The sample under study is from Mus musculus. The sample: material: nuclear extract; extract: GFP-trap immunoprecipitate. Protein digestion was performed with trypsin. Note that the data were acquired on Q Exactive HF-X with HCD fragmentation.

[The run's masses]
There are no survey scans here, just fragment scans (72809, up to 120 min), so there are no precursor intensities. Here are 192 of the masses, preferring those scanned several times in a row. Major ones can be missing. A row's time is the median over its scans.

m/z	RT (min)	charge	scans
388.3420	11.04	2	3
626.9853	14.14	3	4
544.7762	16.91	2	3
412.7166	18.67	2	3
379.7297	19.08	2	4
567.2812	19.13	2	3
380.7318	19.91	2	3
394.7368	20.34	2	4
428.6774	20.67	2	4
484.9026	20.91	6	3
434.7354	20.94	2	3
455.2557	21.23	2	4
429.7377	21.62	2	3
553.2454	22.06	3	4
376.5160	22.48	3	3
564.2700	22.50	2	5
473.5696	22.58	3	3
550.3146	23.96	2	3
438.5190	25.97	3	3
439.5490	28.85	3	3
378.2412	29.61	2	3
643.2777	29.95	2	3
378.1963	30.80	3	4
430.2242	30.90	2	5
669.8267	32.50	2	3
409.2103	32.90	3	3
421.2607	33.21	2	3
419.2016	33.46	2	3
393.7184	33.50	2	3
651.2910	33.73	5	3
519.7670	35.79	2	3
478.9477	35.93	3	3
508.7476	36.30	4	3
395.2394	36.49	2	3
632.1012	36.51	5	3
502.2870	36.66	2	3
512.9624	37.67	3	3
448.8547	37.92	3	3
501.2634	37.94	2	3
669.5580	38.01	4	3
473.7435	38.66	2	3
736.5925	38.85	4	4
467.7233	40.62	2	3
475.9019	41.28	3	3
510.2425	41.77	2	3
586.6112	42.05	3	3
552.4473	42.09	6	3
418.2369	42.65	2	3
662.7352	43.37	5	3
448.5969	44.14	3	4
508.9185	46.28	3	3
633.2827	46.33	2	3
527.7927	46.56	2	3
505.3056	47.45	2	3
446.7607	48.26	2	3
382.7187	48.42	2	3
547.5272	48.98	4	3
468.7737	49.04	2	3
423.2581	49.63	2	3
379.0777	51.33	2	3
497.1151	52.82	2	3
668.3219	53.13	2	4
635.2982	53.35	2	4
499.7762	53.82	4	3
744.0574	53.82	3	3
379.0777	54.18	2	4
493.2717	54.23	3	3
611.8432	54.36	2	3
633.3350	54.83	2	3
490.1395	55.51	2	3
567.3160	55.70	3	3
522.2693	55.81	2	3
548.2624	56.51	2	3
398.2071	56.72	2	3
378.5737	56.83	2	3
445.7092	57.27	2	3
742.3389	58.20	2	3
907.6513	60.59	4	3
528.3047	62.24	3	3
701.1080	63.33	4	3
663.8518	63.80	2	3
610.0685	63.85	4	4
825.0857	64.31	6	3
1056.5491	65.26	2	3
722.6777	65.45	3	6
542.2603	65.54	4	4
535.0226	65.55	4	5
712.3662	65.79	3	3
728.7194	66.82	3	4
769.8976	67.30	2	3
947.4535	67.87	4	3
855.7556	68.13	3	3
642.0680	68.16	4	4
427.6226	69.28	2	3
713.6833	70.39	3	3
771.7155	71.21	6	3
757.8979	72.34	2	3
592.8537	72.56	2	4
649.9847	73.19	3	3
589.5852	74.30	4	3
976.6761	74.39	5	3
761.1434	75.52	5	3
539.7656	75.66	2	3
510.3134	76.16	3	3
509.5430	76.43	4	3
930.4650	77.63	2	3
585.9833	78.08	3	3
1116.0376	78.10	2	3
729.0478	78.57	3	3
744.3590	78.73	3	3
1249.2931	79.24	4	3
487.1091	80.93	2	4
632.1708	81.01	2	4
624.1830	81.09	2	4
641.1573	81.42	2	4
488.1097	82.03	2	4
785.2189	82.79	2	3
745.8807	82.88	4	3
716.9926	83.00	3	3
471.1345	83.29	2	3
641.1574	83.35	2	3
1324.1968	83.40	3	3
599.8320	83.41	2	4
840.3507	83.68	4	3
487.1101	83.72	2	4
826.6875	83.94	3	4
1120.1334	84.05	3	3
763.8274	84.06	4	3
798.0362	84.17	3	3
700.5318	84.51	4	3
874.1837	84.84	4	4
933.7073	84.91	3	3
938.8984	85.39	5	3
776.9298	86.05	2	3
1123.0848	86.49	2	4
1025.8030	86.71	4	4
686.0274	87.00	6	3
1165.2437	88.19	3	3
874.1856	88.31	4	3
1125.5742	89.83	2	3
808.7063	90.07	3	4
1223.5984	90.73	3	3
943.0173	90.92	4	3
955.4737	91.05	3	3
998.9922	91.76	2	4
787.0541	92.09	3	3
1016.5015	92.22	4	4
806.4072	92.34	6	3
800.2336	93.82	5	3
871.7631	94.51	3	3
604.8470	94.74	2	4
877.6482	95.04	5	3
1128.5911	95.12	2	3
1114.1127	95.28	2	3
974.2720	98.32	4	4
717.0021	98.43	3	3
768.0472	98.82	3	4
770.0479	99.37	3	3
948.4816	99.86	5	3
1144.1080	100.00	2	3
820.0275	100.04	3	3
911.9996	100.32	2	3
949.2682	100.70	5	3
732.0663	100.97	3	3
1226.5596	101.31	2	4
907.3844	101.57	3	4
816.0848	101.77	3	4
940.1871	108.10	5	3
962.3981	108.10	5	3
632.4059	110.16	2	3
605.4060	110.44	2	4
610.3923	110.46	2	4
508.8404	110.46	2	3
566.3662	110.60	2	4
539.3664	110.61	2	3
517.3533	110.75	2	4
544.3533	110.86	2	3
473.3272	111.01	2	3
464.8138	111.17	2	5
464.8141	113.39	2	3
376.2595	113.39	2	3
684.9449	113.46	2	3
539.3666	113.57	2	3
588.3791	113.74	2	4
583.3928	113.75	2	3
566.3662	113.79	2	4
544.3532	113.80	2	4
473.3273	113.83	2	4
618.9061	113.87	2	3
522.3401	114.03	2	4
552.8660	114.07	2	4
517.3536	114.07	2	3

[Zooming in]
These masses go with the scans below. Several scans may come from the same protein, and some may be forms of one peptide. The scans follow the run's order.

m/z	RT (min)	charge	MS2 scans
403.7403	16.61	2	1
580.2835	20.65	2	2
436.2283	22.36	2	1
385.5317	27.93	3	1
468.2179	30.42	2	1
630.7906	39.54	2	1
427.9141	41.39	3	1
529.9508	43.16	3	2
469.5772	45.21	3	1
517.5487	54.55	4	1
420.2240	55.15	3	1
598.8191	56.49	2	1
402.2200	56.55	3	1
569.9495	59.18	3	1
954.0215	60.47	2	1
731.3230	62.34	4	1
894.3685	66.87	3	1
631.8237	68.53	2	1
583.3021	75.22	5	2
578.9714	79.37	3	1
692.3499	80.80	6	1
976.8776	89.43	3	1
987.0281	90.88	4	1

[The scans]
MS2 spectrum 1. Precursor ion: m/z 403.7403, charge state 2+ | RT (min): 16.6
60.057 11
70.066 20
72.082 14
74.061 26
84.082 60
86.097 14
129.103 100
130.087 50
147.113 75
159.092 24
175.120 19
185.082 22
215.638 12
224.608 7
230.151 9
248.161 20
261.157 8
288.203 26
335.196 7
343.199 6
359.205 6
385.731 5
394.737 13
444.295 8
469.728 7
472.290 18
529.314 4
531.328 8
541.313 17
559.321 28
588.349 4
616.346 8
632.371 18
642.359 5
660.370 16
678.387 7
Candidates, best first:
  RTTLSTK (prob. 0.90)
Fragment annotation:
74.061,immonium T
84.082,immonium K-NH3
86.097,immonium L/I
129.103,y1-H2O
130.087,y1-NH3
147.113,y1
215.638,y4-H2O²⁺
230.151,y2-H2O
248.161,y2
335.196,y3
359.205,b3
394.737,precursor-H2O²⁺
444.295,a4
472.290,b4
531.328,a5
541.313,b5-H2O
559.321,b5
632.371,a6
642.359,b6-H2O
660.370,b6

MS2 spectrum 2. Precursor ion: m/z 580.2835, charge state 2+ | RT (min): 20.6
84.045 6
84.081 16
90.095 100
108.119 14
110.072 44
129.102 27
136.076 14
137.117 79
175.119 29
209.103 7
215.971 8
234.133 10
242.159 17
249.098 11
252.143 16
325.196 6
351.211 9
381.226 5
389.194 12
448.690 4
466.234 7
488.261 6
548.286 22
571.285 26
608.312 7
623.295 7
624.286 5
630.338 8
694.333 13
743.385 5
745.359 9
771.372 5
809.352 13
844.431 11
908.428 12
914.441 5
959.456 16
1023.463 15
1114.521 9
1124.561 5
Candidates, best first:
  K(+8.01)DVDAAYM(+15.99)SK(+8.01) (prob. 0.99)
Fragment annotation:
136.076,immonium Y
137.117,y1-H2O
234.133,b2-H2O
242.159,y2
252.143,b2
325.196,y3-CH4SO
351.211,b3
389.194,y3
466.234,b4
488.261,y4-CH4SO
548.286,precursor-CH4SO²⁺
571.285,precursor-H2O²⁺
608.312,b6
623.295,y5
630.338,y6-CH4SO
694.333,y6
743.385,a7
745.359,y7-CH4SO
771.372,b7
809.352,y7
844.431,y8-CH4SO
908.428,y8
959.456,y9-CH4SO
1023.463,y9

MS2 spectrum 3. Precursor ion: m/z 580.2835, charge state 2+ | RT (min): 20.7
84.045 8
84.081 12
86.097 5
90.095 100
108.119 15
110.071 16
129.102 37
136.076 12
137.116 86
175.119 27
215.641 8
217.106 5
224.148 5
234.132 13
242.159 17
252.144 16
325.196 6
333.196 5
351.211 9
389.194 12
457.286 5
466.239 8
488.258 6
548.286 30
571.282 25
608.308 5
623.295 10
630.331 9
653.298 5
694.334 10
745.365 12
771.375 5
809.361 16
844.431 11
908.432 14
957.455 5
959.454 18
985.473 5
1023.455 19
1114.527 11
The same precursor as scan 2 and at about the same time. Shared peaks include scan 2's b7, y2, y3, y5, y6, y7, y8 and y9.
Candidates, best first:
  K(+8.01)DVDAAYM(+15.99)SK(+8.01) (prob. 0.99)
Fragment annotation:
136.076,immonium Y
137.116,y1-H2O
224.148,a2
234.132,b2-H2O
242.159,y2
252.144,b2
325.196,y3-CH4SO
351.211,b3
389.194,y3
466.239,b4
488.258,y4-CH4SO
548.286,precursor-CH4SO²⁺
571.282,precursor-H2O²⁺
608.308,b6
623.295,y5
630.331,y6-CH4SO
694.334,y6
745.365,y7-CH4SO
771.375,b7
809.361,y7
844.431,y8-CH4SO
908.432,y8
959.454,y9-CH4SO
1023.455,y9

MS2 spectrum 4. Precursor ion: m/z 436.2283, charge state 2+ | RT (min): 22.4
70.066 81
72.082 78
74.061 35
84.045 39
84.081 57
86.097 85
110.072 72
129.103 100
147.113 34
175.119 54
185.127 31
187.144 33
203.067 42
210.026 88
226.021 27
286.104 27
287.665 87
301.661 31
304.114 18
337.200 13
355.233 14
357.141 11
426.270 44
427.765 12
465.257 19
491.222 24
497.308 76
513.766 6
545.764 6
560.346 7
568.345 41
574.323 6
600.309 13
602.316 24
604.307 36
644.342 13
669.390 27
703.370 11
Candidates, best first:
  SDTAAAAVR(+10.01) (prob. 0.99)
Fragment annotation:
72.082,immonium V
74.061,immonium T
185.127,y1
203.067,b2
286.104,b3-H2O
304.114,b3
355.233,y3
357.141,b4-H2O
426.270,y4
497.308,y5
568.345,y6
669.390,y7

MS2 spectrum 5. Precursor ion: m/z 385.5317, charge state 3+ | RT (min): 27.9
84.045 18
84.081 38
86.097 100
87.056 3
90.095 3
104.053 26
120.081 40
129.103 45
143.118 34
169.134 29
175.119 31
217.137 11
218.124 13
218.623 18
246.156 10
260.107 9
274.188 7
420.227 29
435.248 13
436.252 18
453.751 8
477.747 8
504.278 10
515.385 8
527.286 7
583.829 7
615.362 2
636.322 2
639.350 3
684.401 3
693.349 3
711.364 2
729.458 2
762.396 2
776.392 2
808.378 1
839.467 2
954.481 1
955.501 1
Candidates, best first: no peptide assigned

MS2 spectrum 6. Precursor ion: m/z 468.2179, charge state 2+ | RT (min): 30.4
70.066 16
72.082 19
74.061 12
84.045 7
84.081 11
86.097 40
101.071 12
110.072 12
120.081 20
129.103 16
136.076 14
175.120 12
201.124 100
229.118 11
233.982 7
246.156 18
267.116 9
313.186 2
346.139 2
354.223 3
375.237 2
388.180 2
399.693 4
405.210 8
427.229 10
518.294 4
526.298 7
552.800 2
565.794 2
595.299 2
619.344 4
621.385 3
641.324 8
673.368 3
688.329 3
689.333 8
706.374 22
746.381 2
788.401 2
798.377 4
Candidates, best first:
  M(+15.99)FDVGGQR(+10.01) (prob. 0.85)
Fragment annotation:
72.082,immonium V
84.045,immonium Q-NH3
101.071,immonium Q
120.081,immonium F
267.116,a2
313.186,y2
346.139,b3-CH4SO
427.229,y4
526.298,y5
641.324,y6
788.401,y7

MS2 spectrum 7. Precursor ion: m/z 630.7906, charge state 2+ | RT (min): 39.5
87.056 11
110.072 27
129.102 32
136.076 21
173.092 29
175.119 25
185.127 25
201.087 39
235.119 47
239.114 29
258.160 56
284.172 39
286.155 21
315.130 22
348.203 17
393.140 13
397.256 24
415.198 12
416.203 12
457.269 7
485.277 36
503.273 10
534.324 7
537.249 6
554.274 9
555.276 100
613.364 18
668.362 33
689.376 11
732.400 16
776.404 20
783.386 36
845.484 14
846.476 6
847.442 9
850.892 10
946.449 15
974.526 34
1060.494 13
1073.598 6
Candidates, best first:
  AENYDISPADR(+10.01) (prob. 0.99)
Fragment annotation:
87.056,immonium N
136.076,immonium Y
173.092,a2
185.127,y1
201.087,b2
315.130,b3
393.140,NYD internal
555.276,y5
668.362,y6
783.386,y7
946.449,y8
1060.494,y9

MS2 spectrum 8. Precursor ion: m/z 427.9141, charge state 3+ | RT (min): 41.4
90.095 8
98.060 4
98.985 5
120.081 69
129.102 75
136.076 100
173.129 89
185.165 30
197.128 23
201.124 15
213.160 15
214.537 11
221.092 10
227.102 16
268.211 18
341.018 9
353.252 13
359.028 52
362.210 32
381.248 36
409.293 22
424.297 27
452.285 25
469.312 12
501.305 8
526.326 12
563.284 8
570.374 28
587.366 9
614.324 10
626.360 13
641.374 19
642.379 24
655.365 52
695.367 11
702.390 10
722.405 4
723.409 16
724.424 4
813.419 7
Candidates, best first:
  R(+10.01)TIAQDYGVLK(+8.01) (prob. 0.99)
Fragment annotation:
136.076,immonium Y
268.211,y2
353.252,a3
381.248,b3
424.297,y4
452.285,b4
587.366,y5
695.367,b6
702.390,y6
813.419,y7-NH3

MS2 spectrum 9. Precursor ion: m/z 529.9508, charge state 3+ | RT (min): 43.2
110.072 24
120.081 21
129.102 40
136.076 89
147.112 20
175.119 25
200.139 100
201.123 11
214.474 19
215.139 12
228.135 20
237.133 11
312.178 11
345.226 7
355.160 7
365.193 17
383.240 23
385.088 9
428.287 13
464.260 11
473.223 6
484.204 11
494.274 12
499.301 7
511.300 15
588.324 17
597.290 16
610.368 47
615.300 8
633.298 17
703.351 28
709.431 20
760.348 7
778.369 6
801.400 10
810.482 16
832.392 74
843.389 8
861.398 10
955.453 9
Candidates, best first:
  EDKELYTVVQHVK (prob. 0.99)
Fragment annotation:
110.072,immonium H
129.102,y1-H2O
136.076,immonium Y
147.112,y1
355.160,b3-H2O
365.193,VQH internal
383.240,y3
464.260,VVQH internal
484.204,b4-H2O
494.274,y4-NH3
511.300,y4
597.290,b5-H2O
610.368,y5
615.300,b5
709.431,y6
760.348,b6-H2O
778.369,b6
810.482,y7
861.398,b7-H2O

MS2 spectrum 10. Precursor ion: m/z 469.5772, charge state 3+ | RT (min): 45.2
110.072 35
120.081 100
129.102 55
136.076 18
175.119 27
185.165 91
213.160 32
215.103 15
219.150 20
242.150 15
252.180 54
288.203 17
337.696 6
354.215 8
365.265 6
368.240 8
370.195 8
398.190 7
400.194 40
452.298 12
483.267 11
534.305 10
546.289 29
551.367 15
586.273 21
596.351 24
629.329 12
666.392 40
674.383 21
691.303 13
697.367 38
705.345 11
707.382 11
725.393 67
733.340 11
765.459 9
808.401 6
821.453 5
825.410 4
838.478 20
Candidates, best first:
  RAGDWFKEELR (prob. 0.99)
Fragment annotation:
120.081,immonium F
175.119,y1
288.203,y2
337.696,y5²⁺
400.194,b4
546.289,y4
586.273,b5
674.383,y5
705.345,a6
733.340,b6
821.453,y6

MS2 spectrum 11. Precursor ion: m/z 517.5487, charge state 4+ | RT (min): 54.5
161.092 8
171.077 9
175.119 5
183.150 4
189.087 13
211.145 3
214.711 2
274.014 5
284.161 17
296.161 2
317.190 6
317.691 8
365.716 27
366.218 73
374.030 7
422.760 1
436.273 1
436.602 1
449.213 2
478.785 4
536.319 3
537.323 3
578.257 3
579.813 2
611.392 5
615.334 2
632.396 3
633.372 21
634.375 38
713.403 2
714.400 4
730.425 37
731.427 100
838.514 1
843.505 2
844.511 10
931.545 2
Candidates, best first: none found

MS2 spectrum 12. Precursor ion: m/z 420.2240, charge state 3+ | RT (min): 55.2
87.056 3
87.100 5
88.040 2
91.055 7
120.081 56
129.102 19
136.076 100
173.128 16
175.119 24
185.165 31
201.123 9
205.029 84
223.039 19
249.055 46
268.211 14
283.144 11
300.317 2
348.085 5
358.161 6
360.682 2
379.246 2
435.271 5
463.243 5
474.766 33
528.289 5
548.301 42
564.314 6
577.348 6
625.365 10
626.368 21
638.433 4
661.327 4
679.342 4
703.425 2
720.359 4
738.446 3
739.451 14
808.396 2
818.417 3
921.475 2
Candidates, best first:
  YFIRDEFLR (prob. 0.99)
Fragment annotation:
88.040,immonium D
120.081,immonium F
136.076,immonium Y
175.119,y1
283.144,a2
435.271,y3
474.766,y7²⁺
548.301,y8²⁺
564.314,y4
661.327,y5-H2O
679.342,y5
818.417,y6-NH3

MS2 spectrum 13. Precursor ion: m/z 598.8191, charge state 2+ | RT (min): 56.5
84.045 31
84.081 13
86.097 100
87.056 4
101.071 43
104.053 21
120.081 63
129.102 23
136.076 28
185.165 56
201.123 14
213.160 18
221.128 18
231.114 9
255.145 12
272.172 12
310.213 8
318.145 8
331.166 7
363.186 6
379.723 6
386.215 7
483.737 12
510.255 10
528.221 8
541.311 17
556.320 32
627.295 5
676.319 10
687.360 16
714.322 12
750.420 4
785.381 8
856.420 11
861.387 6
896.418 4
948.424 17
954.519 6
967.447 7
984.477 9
Candidates, best first:
  LVQAFQFTDK (prob. 0.99)
Fragment annotation:
84.045,immonium Q-NH3
84.081,immonium K-NH3
86.097,immonium L/I
101.071,immonium Q
120.081,immonium F
129.102,y1-H2O
185.165,a2
213.160,b2
363.186,y3
483.737,y8-H2O²⁺
510.255,y4
541.311,b5-H2O
785.381,y6
856.420,y7
967.447,y8-NH3
984.477,y8
Probably mixed in: GMQGPPHPHGIQGGPASQGIQGPLMGLNPR (5+, m/z 598.10): y2 272.172, y3 386.215, y5 556.320, y6 687.360, y9 954.519

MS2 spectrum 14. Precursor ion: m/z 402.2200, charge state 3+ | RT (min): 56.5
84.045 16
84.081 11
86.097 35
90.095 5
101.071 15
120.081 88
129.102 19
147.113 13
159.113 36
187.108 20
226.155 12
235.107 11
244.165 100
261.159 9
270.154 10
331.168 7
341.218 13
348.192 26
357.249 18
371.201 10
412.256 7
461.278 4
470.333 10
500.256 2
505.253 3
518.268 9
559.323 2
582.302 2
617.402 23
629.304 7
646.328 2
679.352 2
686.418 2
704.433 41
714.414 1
Candidates, best first:
  LVQAFQFTDK(+8.01) (prob. 0.95)
Fragment annotation:
84.045,immonium Q-NH3
86.097,immonium L/I
101.071,immonium Q
120.081,immonium F
270.154,y2
341.218,b3
371.201,y3
412.256,b4
500.256,y4-H2O
518.268,y4
559.323,b5
629.304,y5-NH3
646.328,y5

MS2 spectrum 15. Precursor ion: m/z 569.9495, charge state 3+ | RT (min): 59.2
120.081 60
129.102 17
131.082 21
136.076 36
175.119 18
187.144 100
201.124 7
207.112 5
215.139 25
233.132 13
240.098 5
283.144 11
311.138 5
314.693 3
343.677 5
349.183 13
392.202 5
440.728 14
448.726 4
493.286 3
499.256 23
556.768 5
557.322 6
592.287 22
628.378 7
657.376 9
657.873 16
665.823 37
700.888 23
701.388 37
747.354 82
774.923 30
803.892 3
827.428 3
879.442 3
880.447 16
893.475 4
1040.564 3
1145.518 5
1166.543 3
Candidates, best first:
  TLYFADTYLRDSSR (prob. 0.99)
Fragment annotation:
120.081,immonium F
136.076,immonium Y
175.119,y1
187.144,a2
215.139,b2
283.144,YF-CO internal
311.138,YF internal
349.183,y3
499.256,y8²⁺
556.768,y9²⁺
592.287,y10²⁺
665.823,y11²⁺
747.354,y12²⁺
803.892,y13²⁺
1166.543,y10-NH3

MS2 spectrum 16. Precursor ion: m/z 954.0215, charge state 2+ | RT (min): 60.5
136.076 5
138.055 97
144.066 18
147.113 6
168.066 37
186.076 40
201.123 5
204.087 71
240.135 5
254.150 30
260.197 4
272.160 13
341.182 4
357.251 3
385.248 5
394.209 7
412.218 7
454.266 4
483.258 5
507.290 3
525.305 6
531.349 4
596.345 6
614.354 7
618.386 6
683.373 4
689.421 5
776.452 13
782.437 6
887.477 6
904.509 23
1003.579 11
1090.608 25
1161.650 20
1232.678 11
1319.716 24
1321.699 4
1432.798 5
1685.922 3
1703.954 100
Candidates, best first:
  SIIPGGPAAKEGQILQGDR (prob. 0.60)
Fragment annotation:
201.123,b2
507.290,b6-H2O
525.305,b6
683.373,y6-H2O
1319.716,b14
1432.798,b15

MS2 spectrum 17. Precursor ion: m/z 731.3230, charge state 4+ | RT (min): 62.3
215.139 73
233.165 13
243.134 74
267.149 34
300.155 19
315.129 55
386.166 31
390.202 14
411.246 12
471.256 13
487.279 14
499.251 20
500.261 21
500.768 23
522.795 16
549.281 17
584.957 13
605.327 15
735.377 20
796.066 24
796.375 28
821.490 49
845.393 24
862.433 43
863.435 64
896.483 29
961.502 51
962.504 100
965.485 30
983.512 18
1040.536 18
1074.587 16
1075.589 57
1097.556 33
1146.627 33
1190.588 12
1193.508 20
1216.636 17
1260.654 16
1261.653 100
Candidates, best first:
  LEFFGFEDHDETGGDEGGSGSSNYKIK (prob. 0.90)
Fragment annotation:
215.139,a2
243.134,b2
390.202,b3
549.281,y11²⁺
896.483,y8
983.512,y9
1040.536,y10
1097.556,y11
1193.508,y23²⁺

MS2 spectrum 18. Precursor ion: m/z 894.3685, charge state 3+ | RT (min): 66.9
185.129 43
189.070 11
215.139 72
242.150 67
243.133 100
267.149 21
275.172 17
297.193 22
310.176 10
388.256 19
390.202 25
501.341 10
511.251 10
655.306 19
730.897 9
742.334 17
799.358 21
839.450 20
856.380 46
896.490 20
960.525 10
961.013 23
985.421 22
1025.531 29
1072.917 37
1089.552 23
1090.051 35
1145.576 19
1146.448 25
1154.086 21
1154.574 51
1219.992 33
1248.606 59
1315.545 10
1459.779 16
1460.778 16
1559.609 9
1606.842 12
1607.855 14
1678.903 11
Against scan 17, this peptide measures about 241.18 Da lighter. The peaks in common include that scan's b2 and b3. Shifted by that mass, divided by the ion's charge: that scan's y8 to 655.306 (y6 here), y9 to 742.334 (y7 here), y10 to 799.358 (y8 here), y11 to 856.380 (y9 here), y23²⁺ to 1072.917 (y21²⁺ here).
Candidates, best first:
  LEFFGFEDHDETGGDEGGSGSSNYK (prob. 0.99)
Fragment annotation:
215.139,a2
243.133,b2
310.176,y2
390.202,b3
511.251,y4
655.306,y6
742.334,y7
799.358,y8
856.380,y9
985.421,b8
1072.917,y21²⁺
1146.448,y22²⁺
1219.992,y23²⁺
1315.545,y14
1559.609,y16
Probably mixed in: LAGMEEEELAFSTKEEQQQLLQK (3+, m/z 893.78): b2 185.129, b3 242.150, y2 275.172, y3 388.256, y4 501.341, y12 1459.779, y13 1606.842

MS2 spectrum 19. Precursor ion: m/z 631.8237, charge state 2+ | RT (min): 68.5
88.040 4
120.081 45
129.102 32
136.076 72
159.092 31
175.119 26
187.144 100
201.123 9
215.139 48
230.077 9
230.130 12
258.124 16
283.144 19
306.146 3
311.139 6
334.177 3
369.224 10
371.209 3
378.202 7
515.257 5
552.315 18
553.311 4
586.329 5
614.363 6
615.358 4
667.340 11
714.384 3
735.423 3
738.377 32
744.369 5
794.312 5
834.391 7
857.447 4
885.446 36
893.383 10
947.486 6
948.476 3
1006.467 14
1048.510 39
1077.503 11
Relative to scan 15, the neutral mass is about 445.19 Da lighter. Recurring here: that scan's b2 and y1. Shifted by that mass, divided by the ion's charge: that scan's y9²⁺ to 334.177 (y5²⁺ here).
Candidates, best first:
  TLYFADTYLR (prob. 0.99)
Fragment annotation:
88.040,immonium D
120.081,immonium F
136.076,immonium Y
175.119,y1
187.144,a2
215.139,b2
283.144,YF-CO internal
311.139,YF internal
334.177,y5²⁺
378.202,b3
552.315,y4
667.340,y5
738.377,y6
885.446,y7
1048.510,y8

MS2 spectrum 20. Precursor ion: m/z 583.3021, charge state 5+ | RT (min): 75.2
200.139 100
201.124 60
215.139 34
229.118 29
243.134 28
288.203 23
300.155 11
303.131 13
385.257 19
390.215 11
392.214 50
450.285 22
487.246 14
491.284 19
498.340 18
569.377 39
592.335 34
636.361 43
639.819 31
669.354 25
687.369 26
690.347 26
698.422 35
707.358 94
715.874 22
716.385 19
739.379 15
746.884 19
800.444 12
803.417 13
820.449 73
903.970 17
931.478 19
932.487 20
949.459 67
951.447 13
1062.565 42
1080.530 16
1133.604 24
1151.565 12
Candidates, best first:
  NLEGANQHVSKELLDLAMQNAWFRK (prob. 0.90)
Fragment annotation:
200.139,a2
300.155,LEG internal
450.285,y3
636.361,y4
690.347,y11²⁺
746.884,y12²⁺
803.417,y13²⁺
932.487,y7-NH3
1080.530,y8
1151.565,y9

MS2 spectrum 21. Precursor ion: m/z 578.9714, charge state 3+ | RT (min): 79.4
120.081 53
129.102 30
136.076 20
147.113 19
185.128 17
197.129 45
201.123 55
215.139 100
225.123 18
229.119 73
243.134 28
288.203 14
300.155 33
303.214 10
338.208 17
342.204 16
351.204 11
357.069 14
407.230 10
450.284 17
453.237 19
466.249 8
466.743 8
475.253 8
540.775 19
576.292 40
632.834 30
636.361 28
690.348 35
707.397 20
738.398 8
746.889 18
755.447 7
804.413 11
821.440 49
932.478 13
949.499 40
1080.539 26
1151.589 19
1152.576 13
Compared with scan 20, this peptide measures about 1177.58 Da lighter. Shared peaks include scan 20's y3, y4, y8, y11²⁺ and y12²⁺.
Candidates, best first:
  ELLDLAMQNAWFRK (prob. 0.99)
Fragment annotation:
120.081,immonium F
129.102,y1-H2O
147.113,y1
185.128,LA internal
201.123,LD-CO internal
215.139,a2
225.123,b2-H2O
229.119,LD internal
243.134,b2
300.155,DLA internal
303.214,y2
338.208,b3-H2O
342.204,LLD internal
450.284,y3
453.237,b4-H2O
466.743,y7-NH3²⁺
475.253,y7²⁺
540.775,y8²⁺
576.292,y9²⁺
632.834,y10²⁺
636.361,y4
690.348,y11²⁺
707.397,y5
746.889,y12²⁺
804.413,y6-NH3
821.440,y6
932.478,y7-NH3
949.499,y7
1080.539,y8

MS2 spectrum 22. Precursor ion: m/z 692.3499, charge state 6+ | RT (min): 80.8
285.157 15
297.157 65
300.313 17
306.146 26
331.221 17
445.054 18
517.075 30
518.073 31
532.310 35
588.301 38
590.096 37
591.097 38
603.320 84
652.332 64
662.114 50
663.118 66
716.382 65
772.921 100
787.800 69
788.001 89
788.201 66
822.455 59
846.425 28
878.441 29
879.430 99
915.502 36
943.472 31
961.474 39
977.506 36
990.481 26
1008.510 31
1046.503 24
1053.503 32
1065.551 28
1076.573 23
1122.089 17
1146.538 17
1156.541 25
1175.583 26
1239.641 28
Candidates, best first:
  SQSDGDEKKPGPVMEHALLNDAWVLKEIQSTLEGDRR (prob. 0.90)
Fragment annotation:
331.221,y2
652.332,y11²⁺
716.382,y12²⁺
772.921,y13²⁺
822.455,y14²⁺
915.502,y15²⁺
1065.551,y18²⁺
1122.089,y19²⁺

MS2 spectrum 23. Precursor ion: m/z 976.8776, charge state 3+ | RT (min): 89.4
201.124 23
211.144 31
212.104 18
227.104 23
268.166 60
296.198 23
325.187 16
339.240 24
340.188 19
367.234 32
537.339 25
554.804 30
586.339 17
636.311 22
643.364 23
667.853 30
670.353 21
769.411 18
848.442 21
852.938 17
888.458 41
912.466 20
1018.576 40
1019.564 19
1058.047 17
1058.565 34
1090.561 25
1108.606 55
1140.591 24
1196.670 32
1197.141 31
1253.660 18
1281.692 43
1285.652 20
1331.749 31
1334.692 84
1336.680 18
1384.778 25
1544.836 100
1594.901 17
Candidates, best first:
  APVVGILVLDGHNVPLPEPLEVAHDLSK (prob. 0.90)
Fragment annotation:
201.124,LS internal
211.144,PL internal
227.104,PE internal
268.166,b3
296.198,PVV internal
339.240,a4
340.188,LPE internal
367.234,b4
537.339,b6
554.804,y10²⁺
586.339,b12²⁺
643.364,b13²⁺
667.853,y12²⁺
670.353,y6
769.411,y7
1090.561,y20²⁺
1108.606,y10
1196.670,y22²⁺
1281.692,y24²⁺
1334.692,y12
1384.778,b14
1544.836,y14
1594.901,b16

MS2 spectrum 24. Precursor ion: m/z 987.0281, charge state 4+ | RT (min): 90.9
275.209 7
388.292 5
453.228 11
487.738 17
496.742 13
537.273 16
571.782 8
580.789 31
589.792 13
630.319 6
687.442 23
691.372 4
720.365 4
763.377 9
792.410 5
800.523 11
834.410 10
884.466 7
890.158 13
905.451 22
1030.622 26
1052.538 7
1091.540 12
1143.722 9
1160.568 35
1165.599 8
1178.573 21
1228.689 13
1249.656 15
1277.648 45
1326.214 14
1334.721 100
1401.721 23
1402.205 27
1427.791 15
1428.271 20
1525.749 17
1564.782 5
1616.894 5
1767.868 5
Candidates, best first:
  ALRTDYNASVSVPDSSGPERILSISADIETIGEILKK (prob. 0.90)
Fragment annotation:
275.209,y2
388.292,y3
453.228,b8²⁺
487.738,b9-H2O²⁺
496.742,b9²⁺
537.273,b10-H2O²⁺
580.789,b11-H2O²⁺
589.792,b11²⁺
630.319,b12-H2O²⁺
687.442,y6
720.365,b6
800.523,y7
834.410,b7
890.158,y25³⁺
905.451,b8
1030.622,y9
1091.540,b10
1160.568,b11-H2O
1178.573,b11
1228.689,y23²⁺
1249.656,a12
1277.648,b12
1326.214,y25-NH3²⁺
1334.721,y25²⁺
1401.721,b27²⁺
1427.791,y27²⁺
1564.782,b30-NH3²⁺
1616.894,y15

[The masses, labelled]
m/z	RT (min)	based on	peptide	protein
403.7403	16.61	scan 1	RTTLSTK	Wapl
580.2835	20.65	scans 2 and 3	K(+8.01)DVDAAYM(+15.99)SK(+8.01)	-
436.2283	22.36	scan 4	SDTAAAAVR(+10.01)	Uba1
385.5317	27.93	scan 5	unknown	-
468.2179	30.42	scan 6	M(+15.99)FDVGGQR(+10.01)	Gnas (or a close relative)
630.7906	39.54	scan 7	AENYDISPADR(+10.01)	Uba1
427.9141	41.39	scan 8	R(+10.01)TIAQDYGVLK(+8.01)	Prdx1
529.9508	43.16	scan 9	EDKELYTVVQHVK	Wapl
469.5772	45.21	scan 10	RAGDWFKEELR	Wapl
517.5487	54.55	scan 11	unknown	-
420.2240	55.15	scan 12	YFIRDEFLR	Gnas
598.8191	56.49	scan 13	LVQAFQFTDK	Prdx1
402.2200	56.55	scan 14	LVQAFQFTDK(+8.01)	Prdx1
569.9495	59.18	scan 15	TLYFADTYLRDSSR	Llgl2
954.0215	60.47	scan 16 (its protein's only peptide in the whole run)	SIIPGGPAAKEGQILQGDR (uncertain)	Frmpd2, if the peptide is right (rests on one peptide)
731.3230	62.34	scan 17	LEFFGFEDHDETGGDEGGSGSSNYKIK	Wapl
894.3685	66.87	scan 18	LEFFGFEDHDETGGDEGGSGSSNYK	Wapl
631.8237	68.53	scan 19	TLYFADTYLR	Llgl2
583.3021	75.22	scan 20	NLEGANQHVSKELLDLAMQNAWFRK	Ddx42
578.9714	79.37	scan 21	ELLDLAMQNAWFRK	Ddx42
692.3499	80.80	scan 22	SQSDGDEKKPGPVMEHALLNDAWVLKEIQSTLEGDRR	Llgl2
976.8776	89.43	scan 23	APVVGILVLDGHNVPLPEPLEVAHDLSK	Llgl2
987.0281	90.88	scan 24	ALRTDYNASVSVPDSSGPERILSISADIETIGEILKK	Hnrnpk

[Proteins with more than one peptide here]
- Scans 1, 9, 10, 17 and 18: 5 peptides of Wings apart-like protein homolog (Wapl, Q65Z40). These scans cover residues 28-34, 434-460, 637-649 and 815-825 of its 1200 residues.
- Scans 4 and 7: 2 peptides of Ubiquitin-like modifier-activating enzyme 1 (Uba1, Q02053). These scans cover residues 529-537 and 870-880 of its 1058 residues.
- Scans 6 and 12: 2 peptides of Guanine nucleotide-binding protein G(s) subunit alpha isoforms XLas (Gnas, Q6R0H7). These scans cover residues 960-967 and 1078-1086 of its 1133 residues. 1 of the peptides could also come from a close relative.
- Scans 8, 13 and 14: 2 peptides of Peroxiredoxin-1 (Prdx1, P35700). These scans cover residues 110-120 and 159-168 of its 199 residues.
- Scans 15, 19, 22 and 23: 4 peptides of LLGL scribble cell polarity complex component 2 (Llgl2, Q3TJ91). These scans cover residues 717-730, 776-803 and 969-1005 of its 1027 residues.
- Scans 20 and 21: 2 peptides of ATP-dependent RNA helicase DDX42 (Ddx42, Q810A7). These scans cover residues 616-640 of its 929 residues.